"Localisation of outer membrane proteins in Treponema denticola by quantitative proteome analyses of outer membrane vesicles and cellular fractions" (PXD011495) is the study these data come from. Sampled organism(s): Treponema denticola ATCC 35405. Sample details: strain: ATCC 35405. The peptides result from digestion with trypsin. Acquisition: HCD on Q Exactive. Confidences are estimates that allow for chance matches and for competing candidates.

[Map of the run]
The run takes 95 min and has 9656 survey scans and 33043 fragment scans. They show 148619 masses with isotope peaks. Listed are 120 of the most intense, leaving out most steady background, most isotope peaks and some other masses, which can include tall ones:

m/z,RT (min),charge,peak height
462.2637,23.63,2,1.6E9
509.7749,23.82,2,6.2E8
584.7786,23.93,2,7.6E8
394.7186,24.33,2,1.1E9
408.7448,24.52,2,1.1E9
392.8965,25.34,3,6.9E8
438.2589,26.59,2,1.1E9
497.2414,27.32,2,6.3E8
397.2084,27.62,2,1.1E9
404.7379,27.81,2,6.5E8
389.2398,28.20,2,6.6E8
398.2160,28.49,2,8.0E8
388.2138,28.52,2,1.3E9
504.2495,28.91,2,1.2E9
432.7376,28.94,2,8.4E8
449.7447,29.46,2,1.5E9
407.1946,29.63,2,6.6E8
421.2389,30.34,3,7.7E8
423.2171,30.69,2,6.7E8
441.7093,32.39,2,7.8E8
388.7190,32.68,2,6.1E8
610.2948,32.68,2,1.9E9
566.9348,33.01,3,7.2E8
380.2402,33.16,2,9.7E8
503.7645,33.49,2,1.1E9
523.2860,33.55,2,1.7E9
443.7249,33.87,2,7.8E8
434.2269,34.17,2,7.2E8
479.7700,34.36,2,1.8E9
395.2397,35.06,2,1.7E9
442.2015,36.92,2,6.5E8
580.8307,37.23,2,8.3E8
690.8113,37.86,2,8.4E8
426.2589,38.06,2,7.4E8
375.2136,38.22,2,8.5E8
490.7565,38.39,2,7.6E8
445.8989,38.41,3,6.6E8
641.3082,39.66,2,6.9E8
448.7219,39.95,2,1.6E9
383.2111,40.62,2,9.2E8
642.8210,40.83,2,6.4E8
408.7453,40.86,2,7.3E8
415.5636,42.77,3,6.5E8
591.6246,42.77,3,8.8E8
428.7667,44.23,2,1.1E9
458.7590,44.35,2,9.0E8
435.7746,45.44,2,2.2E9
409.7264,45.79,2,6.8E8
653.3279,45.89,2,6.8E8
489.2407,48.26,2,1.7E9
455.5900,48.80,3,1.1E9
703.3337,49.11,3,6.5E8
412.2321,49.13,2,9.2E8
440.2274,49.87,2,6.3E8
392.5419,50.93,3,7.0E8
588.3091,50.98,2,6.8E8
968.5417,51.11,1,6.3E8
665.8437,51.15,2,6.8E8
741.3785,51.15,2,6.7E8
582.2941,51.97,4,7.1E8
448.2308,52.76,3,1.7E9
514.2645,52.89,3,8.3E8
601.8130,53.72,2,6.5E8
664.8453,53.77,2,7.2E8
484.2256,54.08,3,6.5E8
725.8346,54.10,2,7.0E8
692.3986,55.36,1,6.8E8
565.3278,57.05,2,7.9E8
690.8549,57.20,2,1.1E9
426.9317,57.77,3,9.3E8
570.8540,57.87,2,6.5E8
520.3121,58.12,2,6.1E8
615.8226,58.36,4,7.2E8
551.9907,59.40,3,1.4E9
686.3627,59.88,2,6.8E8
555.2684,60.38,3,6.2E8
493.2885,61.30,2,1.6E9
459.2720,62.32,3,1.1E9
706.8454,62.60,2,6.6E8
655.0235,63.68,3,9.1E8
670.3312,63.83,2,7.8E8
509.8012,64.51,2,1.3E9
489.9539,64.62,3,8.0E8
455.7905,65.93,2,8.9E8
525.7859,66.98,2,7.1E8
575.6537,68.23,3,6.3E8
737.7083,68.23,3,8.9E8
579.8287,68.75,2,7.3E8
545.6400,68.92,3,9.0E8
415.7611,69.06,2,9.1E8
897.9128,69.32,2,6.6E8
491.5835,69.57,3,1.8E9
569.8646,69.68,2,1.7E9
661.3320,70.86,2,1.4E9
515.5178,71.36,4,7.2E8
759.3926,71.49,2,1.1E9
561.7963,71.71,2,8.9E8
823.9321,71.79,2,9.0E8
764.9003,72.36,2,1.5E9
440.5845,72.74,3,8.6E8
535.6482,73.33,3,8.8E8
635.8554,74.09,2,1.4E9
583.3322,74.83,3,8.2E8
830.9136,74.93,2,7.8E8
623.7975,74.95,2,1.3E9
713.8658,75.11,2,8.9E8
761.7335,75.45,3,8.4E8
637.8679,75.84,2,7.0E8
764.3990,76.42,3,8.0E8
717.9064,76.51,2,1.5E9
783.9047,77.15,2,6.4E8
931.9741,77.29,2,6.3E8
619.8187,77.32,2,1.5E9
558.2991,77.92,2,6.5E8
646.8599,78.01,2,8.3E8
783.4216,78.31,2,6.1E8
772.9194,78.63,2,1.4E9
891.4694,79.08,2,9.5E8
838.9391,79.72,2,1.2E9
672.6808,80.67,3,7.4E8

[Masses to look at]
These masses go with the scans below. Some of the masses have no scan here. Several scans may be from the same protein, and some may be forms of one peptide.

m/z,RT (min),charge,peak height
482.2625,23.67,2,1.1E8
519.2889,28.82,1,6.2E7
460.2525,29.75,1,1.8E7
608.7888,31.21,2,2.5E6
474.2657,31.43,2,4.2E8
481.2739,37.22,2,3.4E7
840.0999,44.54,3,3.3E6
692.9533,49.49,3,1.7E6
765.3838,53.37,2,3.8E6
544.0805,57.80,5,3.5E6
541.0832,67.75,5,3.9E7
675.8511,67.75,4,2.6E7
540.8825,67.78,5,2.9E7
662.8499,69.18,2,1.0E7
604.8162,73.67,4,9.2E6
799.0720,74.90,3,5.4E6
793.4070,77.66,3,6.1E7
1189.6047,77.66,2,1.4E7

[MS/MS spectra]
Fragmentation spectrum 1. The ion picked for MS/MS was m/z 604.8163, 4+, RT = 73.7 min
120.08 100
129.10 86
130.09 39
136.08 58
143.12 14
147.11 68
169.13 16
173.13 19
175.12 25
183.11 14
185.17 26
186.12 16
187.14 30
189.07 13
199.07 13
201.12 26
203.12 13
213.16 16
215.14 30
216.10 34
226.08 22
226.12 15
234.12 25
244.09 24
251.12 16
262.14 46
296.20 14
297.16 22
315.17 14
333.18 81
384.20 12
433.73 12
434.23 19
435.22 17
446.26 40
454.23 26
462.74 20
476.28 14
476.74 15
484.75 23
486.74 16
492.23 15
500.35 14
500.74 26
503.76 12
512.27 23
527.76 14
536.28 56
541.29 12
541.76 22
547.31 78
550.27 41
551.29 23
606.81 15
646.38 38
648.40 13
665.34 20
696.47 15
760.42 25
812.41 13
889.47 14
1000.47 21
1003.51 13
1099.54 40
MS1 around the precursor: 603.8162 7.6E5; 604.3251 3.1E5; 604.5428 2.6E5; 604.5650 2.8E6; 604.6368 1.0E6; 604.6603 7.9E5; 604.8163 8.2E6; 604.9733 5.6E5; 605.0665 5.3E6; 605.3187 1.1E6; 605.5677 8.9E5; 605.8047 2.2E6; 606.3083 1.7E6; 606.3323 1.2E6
What each peak is:
147.11	y1
262.14	y2
333.18	y3
446.26	y4
547.31	y5
646.38	y6
760.42	y7
889.47	y8
1003.51	y9
551.29	b5
665.34	b6
812.41	b7
1000.47	b9
500.74	b9²⁺
1099.54	b10
550.27	b10²⁺
606.81	b11²⁺
129.10	y1-H2O
130.09	y1-NH3
315.17	y3-H2O
492.23	b9-NH3²⁺
541.76	b10-NH3²⁺
173.13	VT-CO internal
183.11	VT-H2O internal
185.17	VI-CO internal
186.12	GK internal
187.14	TL-CO internal
189.07	MG internal
201.12	VT internal
213.16	VI internal
215.14	TL internal
216.10	TN internal
226.08	NE-H2O internal
244.09	NE internal
120.08	imm. F
Assignment: HGKDINFMGVIVTNENVTLADK isolated at M+1
Certainty: firm
From: Glycine reductase complex proprotein GrdE2 (grdE-2, Q73KU7)

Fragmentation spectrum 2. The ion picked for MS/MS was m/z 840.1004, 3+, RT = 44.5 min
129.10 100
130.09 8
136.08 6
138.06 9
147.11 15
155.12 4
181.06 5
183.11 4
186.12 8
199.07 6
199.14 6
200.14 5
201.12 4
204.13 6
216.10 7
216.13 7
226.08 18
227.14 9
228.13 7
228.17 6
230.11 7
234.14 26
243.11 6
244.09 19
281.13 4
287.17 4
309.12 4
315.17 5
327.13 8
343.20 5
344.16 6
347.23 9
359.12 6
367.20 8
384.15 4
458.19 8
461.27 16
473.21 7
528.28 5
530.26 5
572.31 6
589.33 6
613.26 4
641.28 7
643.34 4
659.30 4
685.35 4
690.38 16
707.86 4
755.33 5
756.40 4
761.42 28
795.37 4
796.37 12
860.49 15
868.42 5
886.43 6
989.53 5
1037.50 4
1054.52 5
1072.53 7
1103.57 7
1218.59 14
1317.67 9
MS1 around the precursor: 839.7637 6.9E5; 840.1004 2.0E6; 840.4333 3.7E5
What each peak is:
147.11	y1
234.14	y2
347.23	y3
461.27	y4
589.33	y5
690.38	y6
761.42	y7
860.49	y8
989.53	y9
1103.57	y10
1218.59	y11
1317.67	y12
244.09	b2
530.26	b5
659.30	b6
886.43	b8
1072.53	b10
707.86	b13²⁺
129.10	y1-H2O
130.09	y1-NH3
216.13	y2-H2O
572.31	y5-NH3
226.08	b2-H2O
327.13	b3-H2O
384.15	b4-H2O
755.33	b7-H2O
868.42	b8-H2O
1054.52	b10-H2O
216.10	a2
183.11	IS-H2O internal
186.12	GK internal
200.14	NI-CO internal
201.12	IS internal
228.13	NI internal
228.17	VK internal
230.11	TQ internal
243.11	QN internal
287.17	TGK internal
315.17	GKE internal
343.20	KVD internal
344.16	TQN internal
359.12	DNE internal
458.19	VDNE internal
Assignment: ENTGKENISVKVDNEVATQNLSK isolated at M+1
Certainty: firm
From: UPF0033 domain-containing protein (TDE_0677, Q73PW8)

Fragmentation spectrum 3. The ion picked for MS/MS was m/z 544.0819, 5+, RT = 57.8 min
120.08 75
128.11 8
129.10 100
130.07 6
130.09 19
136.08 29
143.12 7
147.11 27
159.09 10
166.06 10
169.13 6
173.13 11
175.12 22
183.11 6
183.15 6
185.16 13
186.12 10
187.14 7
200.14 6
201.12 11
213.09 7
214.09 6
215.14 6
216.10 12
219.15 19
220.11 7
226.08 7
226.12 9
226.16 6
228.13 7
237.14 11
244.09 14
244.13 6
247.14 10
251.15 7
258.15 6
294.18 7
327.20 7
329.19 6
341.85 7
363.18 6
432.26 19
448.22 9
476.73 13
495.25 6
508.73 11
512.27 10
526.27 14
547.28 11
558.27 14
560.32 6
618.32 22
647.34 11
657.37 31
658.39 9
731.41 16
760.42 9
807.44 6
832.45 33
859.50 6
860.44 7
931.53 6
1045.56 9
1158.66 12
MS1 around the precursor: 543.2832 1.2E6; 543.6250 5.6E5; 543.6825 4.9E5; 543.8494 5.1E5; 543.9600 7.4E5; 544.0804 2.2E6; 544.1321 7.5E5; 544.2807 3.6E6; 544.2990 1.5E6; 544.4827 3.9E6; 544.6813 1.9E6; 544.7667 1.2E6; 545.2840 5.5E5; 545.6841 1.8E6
What each peak is:
175.12	y1
432.26	y3
547.28	y4
618.32	y5
731.41	y6
832.45	y7
931.53	y8
1045.56	y9
860.44	y23³⁺
508.73	b9²⁺
558.27	b10²⁺
120.08	imm. F
Assignment: HGKDINFM[Oxidation]GVIVTNENVTLADKER
Certainty: good
From: Glycine reductase complex proprotein GrdE2 (grdE-2, Q73KU7)

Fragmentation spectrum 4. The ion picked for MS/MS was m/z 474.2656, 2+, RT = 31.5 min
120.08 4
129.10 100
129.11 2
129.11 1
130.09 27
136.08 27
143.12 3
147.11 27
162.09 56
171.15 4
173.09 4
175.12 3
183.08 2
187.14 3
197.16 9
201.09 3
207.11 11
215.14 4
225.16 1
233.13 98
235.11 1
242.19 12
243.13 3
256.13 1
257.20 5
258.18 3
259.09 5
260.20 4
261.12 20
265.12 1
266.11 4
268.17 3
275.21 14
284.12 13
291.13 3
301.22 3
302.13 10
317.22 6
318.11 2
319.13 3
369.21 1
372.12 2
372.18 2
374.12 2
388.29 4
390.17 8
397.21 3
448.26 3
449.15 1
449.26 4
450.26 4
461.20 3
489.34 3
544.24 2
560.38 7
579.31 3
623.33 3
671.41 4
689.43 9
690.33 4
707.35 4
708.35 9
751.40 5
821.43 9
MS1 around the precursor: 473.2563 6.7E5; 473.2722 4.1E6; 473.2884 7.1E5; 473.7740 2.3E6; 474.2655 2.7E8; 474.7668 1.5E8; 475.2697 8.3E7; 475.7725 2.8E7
What each peak is:
147.11	y1
260.20	y2
317.22	y3
448.26	y4
242.19	b2
129.10	y1-H2O
130.09	y1-NH3
225.16	b2-NH3
Assignment: KIEEMGIK
Certainty: good
From: Glycine reductase complex proprotein GrdE2 (grdE-2, Q73KU7)

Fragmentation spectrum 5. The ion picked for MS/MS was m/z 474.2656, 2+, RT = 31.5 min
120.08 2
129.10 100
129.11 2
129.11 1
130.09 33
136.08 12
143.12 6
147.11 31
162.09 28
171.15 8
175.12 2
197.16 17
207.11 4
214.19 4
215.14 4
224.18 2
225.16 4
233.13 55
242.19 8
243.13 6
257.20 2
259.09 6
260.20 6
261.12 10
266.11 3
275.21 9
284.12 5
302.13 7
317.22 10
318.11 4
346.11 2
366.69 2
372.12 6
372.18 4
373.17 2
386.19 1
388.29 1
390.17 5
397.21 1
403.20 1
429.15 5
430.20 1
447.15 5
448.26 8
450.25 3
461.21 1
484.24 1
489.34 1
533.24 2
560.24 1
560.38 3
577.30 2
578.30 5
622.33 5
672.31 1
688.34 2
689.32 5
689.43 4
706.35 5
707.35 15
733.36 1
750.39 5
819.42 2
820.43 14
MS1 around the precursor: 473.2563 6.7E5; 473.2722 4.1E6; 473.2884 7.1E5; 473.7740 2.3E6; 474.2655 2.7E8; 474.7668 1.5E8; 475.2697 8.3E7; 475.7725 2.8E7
The same precursor as scan 4 and at about the same time. Shared peaks include that scan's b2, y1, y2, y3 and y4.
What each peak is:
147.11	y1
260.20	y2
317.22	y3
448.26	y4
577.30	y5
706.35	y6
819.42	y7
242.19	b2
688.34	b6
129.10	y1-H2O
130.09	y1-NH3
689.32	y6-NH3
224.18	b2-H2O
225.16	b2-NH3
214.19	a2
318.11	EMG internal
372.18	IEE internal
447.15	EEMG internal
Assignment: KIEEMGIK
Certainty: firm
From: Glycine reductase complex proprotein GrdE2 (grdE-2, Q73KU7)

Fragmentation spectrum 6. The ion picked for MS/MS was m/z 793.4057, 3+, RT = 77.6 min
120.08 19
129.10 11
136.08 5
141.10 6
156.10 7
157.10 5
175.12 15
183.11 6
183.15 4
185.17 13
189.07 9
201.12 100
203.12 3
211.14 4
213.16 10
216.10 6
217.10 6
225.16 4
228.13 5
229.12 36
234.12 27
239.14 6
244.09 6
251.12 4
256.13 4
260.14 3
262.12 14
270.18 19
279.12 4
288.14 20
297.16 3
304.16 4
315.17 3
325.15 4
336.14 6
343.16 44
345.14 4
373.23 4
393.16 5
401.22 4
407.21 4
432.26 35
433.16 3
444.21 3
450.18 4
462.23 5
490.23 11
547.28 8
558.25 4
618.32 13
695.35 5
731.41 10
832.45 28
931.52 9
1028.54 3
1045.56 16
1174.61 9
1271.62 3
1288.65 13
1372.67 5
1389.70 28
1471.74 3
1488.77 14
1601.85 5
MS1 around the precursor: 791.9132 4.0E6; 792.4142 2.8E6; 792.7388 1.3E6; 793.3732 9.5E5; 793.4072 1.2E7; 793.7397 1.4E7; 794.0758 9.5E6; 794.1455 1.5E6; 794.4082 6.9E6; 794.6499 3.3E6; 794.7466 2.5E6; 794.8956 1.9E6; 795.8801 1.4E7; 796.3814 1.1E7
Compared with scan 3, the neutral mass is about 338.18 Da lighter. The peaks in common include scan 3's y1, y3, y4, y5, y6, y7, y8 and y9.
What each peak is:
175.12	y1
304.16	y2
432.26	y3
547.28	y4
618.32	y5
731.41	y6
832.45	y7
931.52	y8
1045.56	y9
1174.61	y10
1288.65	y11
1389.70	y12
695.35	y12²⁺
1488.77	y13
1601.85	y14
229.12	b2
343.16	b3
490.23	b4
1028.54	y9-NH3
1271.62	y11-NH3
1372.67	y12-NH3
1471.74	y13-NH3
325.15	b3-H2O
201.12	a2
315.17	a3
462.23	a4
129.10	GV-CO internal
157.10	GV internal
185.17	VI-CO internal
189.07	MG internal
213.16	VI internal
216.10	TN internal
228.13	IN internal
234.12	NF-CO internal
244.09	NE internal
251.12	FM-CO internal
262.12	NF internal
270.18	GVI internal
279.12	FM internal
288.14	MGV internal
336.14	FMG internal
345.14	TNE internal
393.16	NFM internal
401.22	MGVI internal
444.21	VTNE internal
450.18	NFMG internal
120.08	imm. F
Assignment: DINFMGVIVTNENVTLADKER
Certainty: firm
From: Glycine reductase complex proprotein GrdE2 (grdE-2, Q73KU7)

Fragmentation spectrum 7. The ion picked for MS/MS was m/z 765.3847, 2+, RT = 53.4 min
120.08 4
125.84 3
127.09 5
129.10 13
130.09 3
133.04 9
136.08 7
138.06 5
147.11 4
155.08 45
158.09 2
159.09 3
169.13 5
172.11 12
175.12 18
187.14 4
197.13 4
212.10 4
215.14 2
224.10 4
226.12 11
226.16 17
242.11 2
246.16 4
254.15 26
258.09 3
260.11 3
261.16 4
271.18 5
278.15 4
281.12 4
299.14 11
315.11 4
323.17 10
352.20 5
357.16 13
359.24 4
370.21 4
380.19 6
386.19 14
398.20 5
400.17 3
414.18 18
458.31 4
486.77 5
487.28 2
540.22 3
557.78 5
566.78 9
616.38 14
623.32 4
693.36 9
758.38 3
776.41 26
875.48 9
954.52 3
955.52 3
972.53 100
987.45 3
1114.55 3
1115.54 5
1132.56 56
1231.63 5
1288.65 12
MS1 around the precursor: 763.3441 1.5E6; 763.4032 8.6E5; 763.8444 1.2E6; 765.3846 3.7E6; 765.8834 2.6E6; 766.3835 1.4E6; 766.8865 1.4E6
What each peak is:
175.12	y1
246.16	y2
359.24	y3
458.31	y4
616.38	y6
776.41	y7
875.48	y8
972.53	y9
486.77	y9²⁺
1132.56	y10
566.78	y10²⁺
1231.63	y11
1288.65	y12
693.36	y13²⁺
242.11	b3
299.14	b4
398.20	b5
158.09	y1-NH3
954.52	y9-H2O
1114.55	y10-H2O
1115.54	y10-NH3
557.78	y10-H2O²⁺
224.10	b3-H2O
281.12	b4-H2O
380.19	b5-H2O
540.22	b6-H2O
370.21	a5
127.09	PG-CO internal
155.08	PG internal
169.13	PV-CO internal
197.13	PV internal
254.15	PGV internal
258.09	C[Carbamidomethyl]P internal
260.11	VC[Carbamidomethyl] internal
357.16	VC[Carbamidomethyl]P internal
414.18	PGVC[Carbamidomethyl] internal
133.04	imm. C(cam)
955.52	y9-H2O+i
Assignment: GSPGVC[Carbamidomethyl]PVC[Carbamidomethyl]GTVLAR
Certainty: firm
From: Uncharacterized protein (TDE_0199, Q73R92)

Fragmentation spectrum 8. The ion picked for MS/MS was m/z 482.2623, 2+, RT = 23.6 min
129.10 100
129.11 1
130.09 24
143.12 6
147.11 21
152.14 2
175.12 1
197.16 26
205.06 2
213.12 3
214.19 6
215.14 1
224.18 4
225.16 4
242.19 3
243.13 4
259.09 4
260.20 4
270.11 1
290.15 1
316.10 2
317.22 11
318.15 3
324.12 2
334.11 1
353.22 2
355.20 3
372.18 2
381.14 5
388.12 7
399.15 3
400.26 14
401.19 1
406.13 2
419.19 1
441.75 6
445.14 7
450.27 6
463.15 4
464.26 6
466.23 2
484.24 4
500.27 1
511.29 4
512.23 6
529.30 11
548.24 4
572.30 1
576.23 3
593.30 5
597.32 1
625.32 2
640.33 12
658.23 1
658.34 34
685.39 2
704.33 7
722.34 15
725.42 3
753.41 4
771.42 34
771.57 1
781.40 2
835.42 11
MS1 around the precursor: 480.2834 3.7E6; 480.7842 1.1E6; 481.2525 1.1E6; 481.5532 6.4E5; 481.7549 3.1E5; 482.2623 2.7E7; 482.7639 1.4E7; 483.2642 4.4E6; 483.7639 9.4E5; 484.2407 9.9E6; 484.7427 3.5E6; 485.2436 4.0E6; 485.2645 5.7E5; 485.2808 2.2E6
Compared with scan 4, this peptide measures about 15.99 Da heavier. Shared peaks include scan 4's b2, y1, y2 and y3. Moved by the same mass: that scan's y4 to 464.26.
What each peak is:
147.11	y1
260.20	y2
317.22	y3
464.26	y4
593.30	y5
722.34	y6
835.42	y7
242.19	b2
500.27	b4
704.33	b6
129.10	y1-H2O
130.09	y1-NH3
400.26	y4-CH4SO
529.30	y5-CH4SO
658.34	y6-CH4SO
771.42	y7-CH4SO
224.18	b2-H2O
225.16	b2-NH3
353.22	b3-H2O
640.33	b6-CH4SO
753.41	b7-CH4SO
214.19	a2
450.27	precursor-CH4SO²⁺
316.10	EM[Oxidation]G-H2O internal
318.15	M[Oxidation]GI internal
334.11	EM[Oxidation]G internal
372.18	IEE internal
388.12	EEM[Oxidation]-H2O internal
406.13	EEM[Oxidation] internal
463.15	EEM[Oxidation]G internal
Assignment: KIEEM[Oxidation]GIK
Certainty: firm
From: Glycine reductase complex proprotein GrdE2 (grdE-2, Q73KU7)

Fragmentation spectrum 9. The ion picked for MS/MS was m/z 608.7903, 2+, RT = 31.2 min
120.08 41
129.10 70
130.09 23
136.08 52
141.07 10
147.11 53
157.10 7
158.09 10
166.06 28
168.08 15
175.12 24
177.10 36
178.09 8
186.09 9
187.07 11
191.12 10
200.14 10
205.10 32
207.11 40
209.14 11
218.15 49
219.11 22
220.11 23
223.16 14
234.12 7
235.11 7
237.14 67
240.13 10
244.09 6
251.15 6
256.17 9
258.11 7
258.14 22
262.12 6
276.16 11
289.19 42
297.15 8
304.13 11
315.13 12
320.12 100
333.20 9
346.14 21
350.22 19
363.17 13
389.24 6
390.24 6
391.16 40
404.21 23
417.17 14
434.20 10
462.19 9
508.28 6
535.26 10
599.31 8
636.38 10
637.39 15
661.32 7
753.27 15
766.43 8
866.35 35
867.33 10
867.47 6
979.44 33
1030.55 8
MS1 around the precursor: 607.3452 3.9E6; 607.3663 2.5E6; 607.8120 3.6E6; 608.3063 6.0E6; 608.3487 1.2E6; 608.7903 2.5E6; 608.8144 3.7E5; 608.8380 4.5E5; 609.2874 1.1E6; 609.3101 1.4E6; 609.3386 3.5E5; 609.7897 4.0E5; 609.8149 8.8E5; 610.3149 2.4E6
What each peak is:
175.12	y1
753.27	y6
866.35	y7
979.44	y8
237.14	b2
350.22	b3
158.09	y1-NH3
209.14	a2
Assignment: VHILGC[Carbamidomethyl]SNC[Carbamidomethyl]R isolated at M+1
Certainty: fair
From: Uncharacterized protein (TDE_0199, Q73R92), if the peptide is right

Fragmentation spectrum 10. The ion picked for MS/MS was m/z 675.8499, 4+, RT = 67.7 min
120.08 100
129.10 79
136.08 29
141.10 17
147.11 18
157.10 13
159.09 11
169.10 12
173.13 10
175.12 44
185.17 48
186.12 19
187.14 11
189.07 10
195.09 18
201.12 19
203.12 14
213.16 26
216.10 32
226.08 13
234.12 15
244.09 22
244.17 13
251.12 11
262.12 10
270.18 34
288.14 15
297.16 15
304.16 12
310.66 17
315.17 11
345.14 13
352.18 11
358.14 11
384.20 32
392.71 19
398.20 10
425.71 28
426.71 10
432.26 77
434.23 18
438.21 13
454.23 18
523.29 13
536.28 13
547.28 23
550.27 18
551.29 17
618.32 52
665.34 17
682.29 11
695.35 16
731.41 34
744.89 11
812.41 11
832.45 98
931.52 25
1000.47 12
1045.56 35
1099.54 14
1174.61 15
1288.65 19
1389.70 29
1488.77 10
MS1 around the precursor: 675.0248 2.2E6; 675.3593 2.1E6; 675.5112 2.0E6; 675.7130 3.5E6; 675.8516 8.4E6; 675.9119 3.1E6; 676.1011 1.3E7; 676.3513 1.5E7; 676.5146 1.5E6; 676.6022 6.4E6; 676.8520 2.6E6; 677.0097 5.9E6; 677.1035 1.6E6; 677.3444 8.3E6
Against scan 3, this peptide measures about 16.00 Da lighter. Recurring here: scan 3's y1, y3, y4, y5, y6, y7, y8 and y9. Moved by the same mass, divided by the ion's charge: that scan's b10²⁺ to 550.27.
What each peak is:
175.12	y1
304.16	y2
432.26	y3
547.28	y4
618.32	y5
731.41	y6
832.45	y7
931.52	y8
1045.56	y9
1174.61	y10
1288.65	y11
1389.70	y12
695.35	y12²⁺
1488.77	y13
744.89	y13²⁺
195.09	b2
438.21	b4
551.29	b5
665.34	b6
812.41	b7
1000.47	b9
1099.54	b10
550.27	b10²⁺
398.20	b7-NH3²⁺
129.10	GV-CO internal
157.10	GV internal
173.13	VT-CO internal
185.17	VI-CO internal
186.12	GK internal
189.07	MG internal
201.12	VT internal
213.16	VI internal
216.10	TN internal
226.08	NE-H2O internal
234.12	NF-CO internal
244.09	NE internal
262.12	NF internal
270.18	GVI internal
288.14	MGV internal
297.16	VTN-H2O internal
315.17	VTN internal
345.14	TNE internal
358.14	NEN internal
120.08	imm. F
Assignment: HGKDINFMGVIVTNENVTLADKER
Certainty: firm
From: Glycine reductase complex proprotein GrdE2 (grdE-2, Q73KU7)

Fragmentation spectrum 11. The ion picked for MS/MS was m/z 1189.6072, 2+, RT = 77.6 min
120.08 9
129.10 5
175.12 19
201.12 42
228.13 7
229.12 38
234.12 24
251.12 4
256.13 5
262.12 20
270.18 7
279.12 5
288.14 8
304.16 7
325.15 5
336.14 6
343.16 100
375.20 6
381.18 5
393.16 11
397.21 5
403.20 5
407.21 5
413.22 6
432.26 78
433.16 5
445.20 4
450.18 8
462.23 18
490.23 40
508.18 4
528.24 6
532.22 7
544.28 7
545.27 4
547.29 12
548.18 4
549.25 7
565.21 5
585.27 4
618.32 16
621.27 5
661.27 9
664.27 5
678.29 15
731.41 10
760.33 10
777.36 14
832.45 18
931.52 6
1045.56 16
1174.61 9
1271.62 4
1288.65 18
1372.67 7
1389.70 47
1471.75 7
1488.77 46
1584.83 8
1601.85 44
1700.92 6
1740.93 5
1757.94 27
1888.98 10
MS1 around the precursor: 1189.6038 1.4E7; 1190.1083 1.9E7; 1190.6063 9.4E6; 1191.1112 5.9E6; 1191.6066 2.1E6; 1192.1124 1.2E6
The same neutral mass as scan 6, at another charge and at about the same time. The peaks in common include that scan's y7, y8, y9, y10, y11, y12, y13 and y14.
What each peak is:
175.12	y1
304.16	y2
432.26	y3
547.29	y4
618.32	y5
731.41	y6
832.45	y7
931.52	y8
1045.56	y9
1174.61	y10
1288.65	y11
1389.70	y12
1488.77	y13
1601.85	y14
1700.92	y15
1757.94	y16
1888.98	y17
229.12	b2
343.16	b3
490.23	b4
621.27	b5
678.29	b6
777.36	b7
1271.62	y11-NH3
1372.67	y12-NH3
1471.75	y13-NH3
1584.83	y14-NH3
1740.93	y16-NH3
325.15	b3-H2O
661.27	b6-NH3
760.33	b7-NH3
201.12	a2
462.23	a4
228.13	IN internal
234.12	NF-CO internal
251.12	FM-CO internal
262.12	NF internal
270.18	GVI internal
279.12	FM internal
288.14	MGV internal
336.14	FMG internal
375.20	INF internal
393.16	NFM internal
450.18	NFMG internal
120.08	imm. F
Assignment: DINFMGVIVTNENVTLADKER
Certainty: firm
From: Glycine reductase complex proprotein GrdE2 (grdE-2, Q73KU7)

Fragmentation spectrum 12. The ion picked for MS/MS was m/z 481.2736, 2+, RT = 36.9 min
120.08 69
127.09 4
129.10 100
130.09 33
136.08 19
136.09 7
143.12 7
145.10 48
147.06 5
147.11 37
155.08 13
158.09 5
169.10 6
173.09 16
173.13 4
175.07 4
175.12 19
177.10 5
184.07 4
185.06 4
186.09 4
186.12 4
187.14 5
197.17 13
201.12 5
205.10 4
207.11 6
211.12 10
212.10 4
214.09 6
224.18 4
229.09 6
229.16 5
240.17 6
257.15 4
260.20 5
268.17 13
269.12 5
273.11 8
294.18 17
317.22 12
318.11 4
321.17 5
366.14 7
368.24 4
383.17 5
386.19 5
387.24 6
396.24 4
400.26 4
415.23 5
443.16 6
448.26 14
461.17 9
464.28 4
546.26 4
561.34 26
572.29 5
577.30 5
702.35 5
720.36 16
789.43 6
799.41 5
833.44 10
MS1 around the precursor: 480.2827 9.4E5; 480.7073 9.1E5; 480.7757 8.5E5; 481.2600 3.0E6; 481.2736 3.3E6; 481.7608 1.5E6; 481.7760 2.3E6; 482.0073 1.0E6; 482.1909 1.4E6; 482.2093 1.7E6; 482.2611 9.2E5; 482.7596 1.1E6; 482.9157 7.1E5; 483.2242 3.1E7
Relative to scan 4, this peptide measures about 14.02 Da heavier. Recurring here: scan 4's y1, y2, y3 and y4.
What each peak is:
147.11	y1
260.20	y2
317.22	y3
448.26	y4
577.30	y5
720.36	y6
833.44	y7
702.35	b6
129.10	y1-H2O
130.09	y1-NH3
224.18	b2-H2O
Assignment: KIE[Methyl]EMGIK
Certainty: good
From: Glycine reductase complex proprotein GrdE2 (grdE-2, Q73KU7)

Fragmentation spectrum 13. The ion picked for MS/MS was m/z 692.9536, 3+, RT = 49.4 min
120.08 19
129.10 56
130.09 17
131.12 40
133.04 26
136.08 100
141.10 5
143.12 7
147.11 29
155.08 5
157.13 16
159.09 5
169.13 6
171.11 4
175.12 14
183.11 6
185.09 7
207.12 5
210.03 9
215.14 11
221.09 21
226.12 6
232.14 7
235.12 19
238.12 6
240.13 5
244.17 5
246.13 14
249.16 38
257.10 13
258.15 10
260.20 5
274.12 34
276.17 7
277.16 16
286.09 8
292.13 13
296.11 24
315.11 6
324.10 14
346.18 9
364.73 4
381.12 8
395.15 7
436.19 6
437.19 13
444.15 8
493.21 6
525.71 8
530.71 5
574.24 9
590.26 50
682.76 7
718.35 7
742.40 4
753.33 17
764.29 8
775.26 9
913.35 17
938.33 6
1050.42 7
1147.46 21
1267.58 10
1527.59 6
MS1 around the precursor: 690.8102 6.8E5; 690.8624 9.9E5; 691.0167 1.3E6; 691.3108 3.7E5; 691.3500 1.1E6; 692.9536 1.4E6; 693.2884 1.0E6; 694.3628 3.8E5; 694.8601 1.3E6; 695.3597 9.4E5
What each peak is:
147.11	y1
436.19	y3
493.21	y4
590.26	y5
753.33	y6
913.35	y7
1050.42	y8
525.71	y8²⁺
1147.46	y9
574.24	y9²⁺
682.76	y11²⁺
1527.59	y12
764.29	y12²⁺
274.12	b2
437.19	b3
129.10	y1-H2O
130.09	y1-NH3
258.15	y2-H2O
246.13	a2
155.08	PG internal
207.12	PH-CO internal
221.09	YG internal
235.12	PH internal
249.16	YI-CO internal
277.16	YI internal
296.11	C[Carbamidomethyl]Y-CO internal
315.11	GC[Carbamidomethyl]P internal
324.10	C[Carbamidomethyl]Y internal
381.12	YGC[Carbamidomethyl] internal
395.15	C[Carbamidomethyl]PH internal
444.15	PGC[Carbamidomethyl]E internal
133.04	imm. C(cam)
136.08	imm. Y
Assignment: LC[Carbamidomethyl]YIYGC[Carbamidomethyl]PHC[Carbamidomethyl]YPGC[Carbamidomethyl]EK
Certainty: firm
From: Uncharacterized protein (TDE_0199, Q73R92)

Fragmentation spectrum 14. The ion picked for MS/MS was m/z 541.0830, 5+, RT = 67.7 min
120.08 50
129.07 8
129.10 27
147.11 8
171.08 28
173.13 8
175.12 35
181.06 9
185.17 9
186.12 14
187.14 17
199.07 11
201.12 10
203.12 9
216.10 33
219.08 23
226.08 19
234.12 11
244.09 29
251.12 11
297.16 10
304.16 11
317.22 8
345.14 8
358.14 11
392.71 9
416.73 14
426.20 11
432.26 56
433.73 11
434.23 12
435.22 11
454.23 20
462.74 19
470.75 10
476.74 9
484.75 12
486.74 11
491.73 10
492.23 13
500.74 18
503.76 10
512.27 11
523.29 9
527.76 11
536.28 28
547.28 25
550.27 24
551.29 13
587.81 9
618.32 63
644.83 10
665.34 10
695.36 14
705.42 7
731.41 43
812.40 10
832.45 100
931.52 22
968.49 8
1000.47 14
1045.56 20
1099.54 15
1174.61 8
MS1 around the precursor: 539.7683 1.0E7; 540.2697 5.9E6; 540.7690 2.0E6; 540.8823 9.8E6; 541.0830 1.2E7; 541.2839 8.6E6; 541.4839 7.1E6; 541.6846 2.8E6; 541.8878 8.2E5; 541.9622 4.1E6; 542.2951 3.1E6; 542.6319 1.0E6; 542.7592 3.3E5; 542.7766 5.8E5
What each peak is:
175.12	y1
304.16	y2
432.26	y3
547.28	y4
618.32	y5
731.41	y6
832.45	y7
416.73	y7²⁺
931.52	y8
1045.56	y9
523.29	y9²⁺
1174.61	y10
587.81	y10²⁺
644.83	y11²⁺
695.36	y12²⁺
551.29	b5
665.34	b6
812.40	b7
1000.47	b9
500.74	b9²⁺
1099.54	b10
550.27	b10²⁺
491.73	b9-H2O²⁺
492.23	b9-NH3²⁺
173.13	VT-CO internal
186.12	GK internal
201.12	VT internal
216.10	TN internal
226.08	NE-H2O internal
244.09	NE internal
345.14	TNE internal
358.14	NEN internal
120.08	imm. F
Assignment: HGKDINFMGVIVTNENVTLADKER isolated at M+1
Certainty: firm
From: Glycine reductase complex proprotein GrdE2 (grdE-2, Q73KU7)

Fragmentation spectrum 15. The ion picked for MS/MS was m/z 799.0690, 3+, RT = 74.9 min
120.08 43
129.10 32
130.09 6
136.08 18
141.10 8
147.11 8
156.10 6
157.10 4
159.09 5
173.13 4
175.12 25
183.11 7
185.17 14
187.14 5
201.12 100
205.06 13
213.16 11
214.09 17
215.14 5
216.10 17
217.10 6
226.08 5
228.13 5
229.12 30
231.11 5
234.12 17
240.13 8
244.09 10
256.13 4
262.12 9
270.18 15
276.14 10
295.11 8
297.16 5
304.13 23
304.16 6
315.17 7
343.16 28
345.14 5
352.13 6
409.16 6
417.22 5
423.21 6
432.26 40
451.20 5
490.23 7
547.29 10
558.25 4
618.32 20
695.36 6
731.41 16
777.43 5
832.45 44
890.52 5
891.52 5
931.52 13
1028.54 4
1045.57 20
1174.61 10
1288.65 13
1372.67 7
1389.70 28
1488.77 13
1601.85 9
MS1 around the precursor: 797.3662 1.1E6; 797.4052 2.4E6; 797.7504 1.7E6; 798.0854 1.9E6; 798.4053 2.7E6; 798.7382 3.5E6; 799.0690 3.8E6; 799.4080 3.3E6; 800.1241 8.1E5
What each peak is:
175.12	y1
304.16	y2
432.26	y3
547.29	y4
618.32	y5
731.41	y6
832.45	y7
931.52	y8
1045.57	y9
1174.61	y10
1288.65	y11
1389.70	y12
695.36	y12²⁺
1488.77	y13
1601.85	y14
229.12	b2
343.16	b3
490.23	b4
1028.54	y9-NH3
1372.67	y12-NH3
201.12	a2
315.17	a3
129.10	GV-CO internal
157.10	GV internal
185.17	VI-CO internal
187.14	TL-CO internal
205.06	M[Oxidation]G internal
213.16	VI internal
215.14	TL internal
216.10	TN internal
226.08	NE-H2O internal
228.13	IN internal
234.12	NF-CO internal
244.09	NE internal
262.12	NF internal
270.18	GVI internal
295.11	FM[Oxidation] internal
304.13	M[Oxidation]GV internal
345.14	TNE internal
352.13	FM[Oxidation]G internal
409.16	NFM[Oxidation] internal
417.22	M[Oxidation]GVI internal
451.20	FM[Oxidation]GV internal
120.08	imm. F
Assignment: DINFM[Oxidation]GVIVTNENVTLADKER isolated at M+1
Certainty: firm
From: Glycine reductase complex proprotein GrdE2 (grdE-2, Q73KU7)

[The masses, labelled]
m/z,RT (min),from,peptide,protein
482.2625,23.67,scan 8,KIEEM[Oxidation]GIK,grdE-2
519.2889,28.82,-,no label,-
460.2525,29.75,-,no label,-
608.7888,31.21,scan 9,VHILGC[Carbamidomethyl]SNC[Carbamidomethyl]R isolated at M+1 (uncertain),"Uncharacterized protein (Q73R92), if the peptide is right"
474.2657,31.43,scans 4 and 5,KIEEMGIK,grdE-2
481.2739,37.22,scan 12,KIE[Methyl]EMGIK,grdE-2
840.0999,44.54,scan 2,ENTGKENISVKVDNEVATQNLSK isolated at M+1,UPF0033 domain-containing protein (Q73PW8)
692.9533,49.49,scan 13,LC[Carbamidomethyl]YIYGC[Carbamidomethyl]PHC[Carbamidomethyl]YPGC[Carbamidomethyl]EK,Uncharacterized protein (Q73R92)
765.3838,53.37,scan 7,GSPGVC[Carbamidomethyl]PVC[Carbamidomethyl]GTVLAR,Uncharacterized protein (Q73R92)
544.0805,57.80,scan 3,HGKDINFM[Oxidation]GVIVTNENVTLADKER,grdE-2
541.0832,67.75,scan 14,HGKDINFMGVIVTNENVTLADKER isolated at M+1,grdE-2
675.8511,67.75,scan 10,HGKDINFMGVIVTNENVTLADKER,grdE-2
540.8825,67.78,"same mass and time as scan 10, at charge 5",HGKDINFMGVIVTNENVTLADKER,grdE-2
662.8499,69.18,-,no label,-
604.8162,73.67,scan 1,HGKDINFMGVIVTNENVTLADK isolated at M+1,grdE-2
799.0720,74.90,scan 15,DINFM[Oxidation]GVIVTNENVTLADKER isolated at M+1,grdE-2
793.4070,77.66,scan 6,DINFMGVIVTNENVTLADKER,grdE-2
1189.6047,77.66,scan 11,DINFMGVIVTNENVTLADKER,grdE-2

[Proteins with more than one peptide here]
- Scans 1, 3, 4, 5, 6, 8, 10, 11, 12, 14 and 15: 4 peptides of Glycine reductase complex proprotein GrdE2 (grdE-2, Q73KU7). These scans cover residues 268-291 and 328-335 of its 429 residues.
- Scans 7 and 13: 2 peptides of Uncharacterized protein (TDE_0199, Q73R92). These scans cover residues 79-93 and 109-124 of its 169 residues. Scan 9 may belong here too.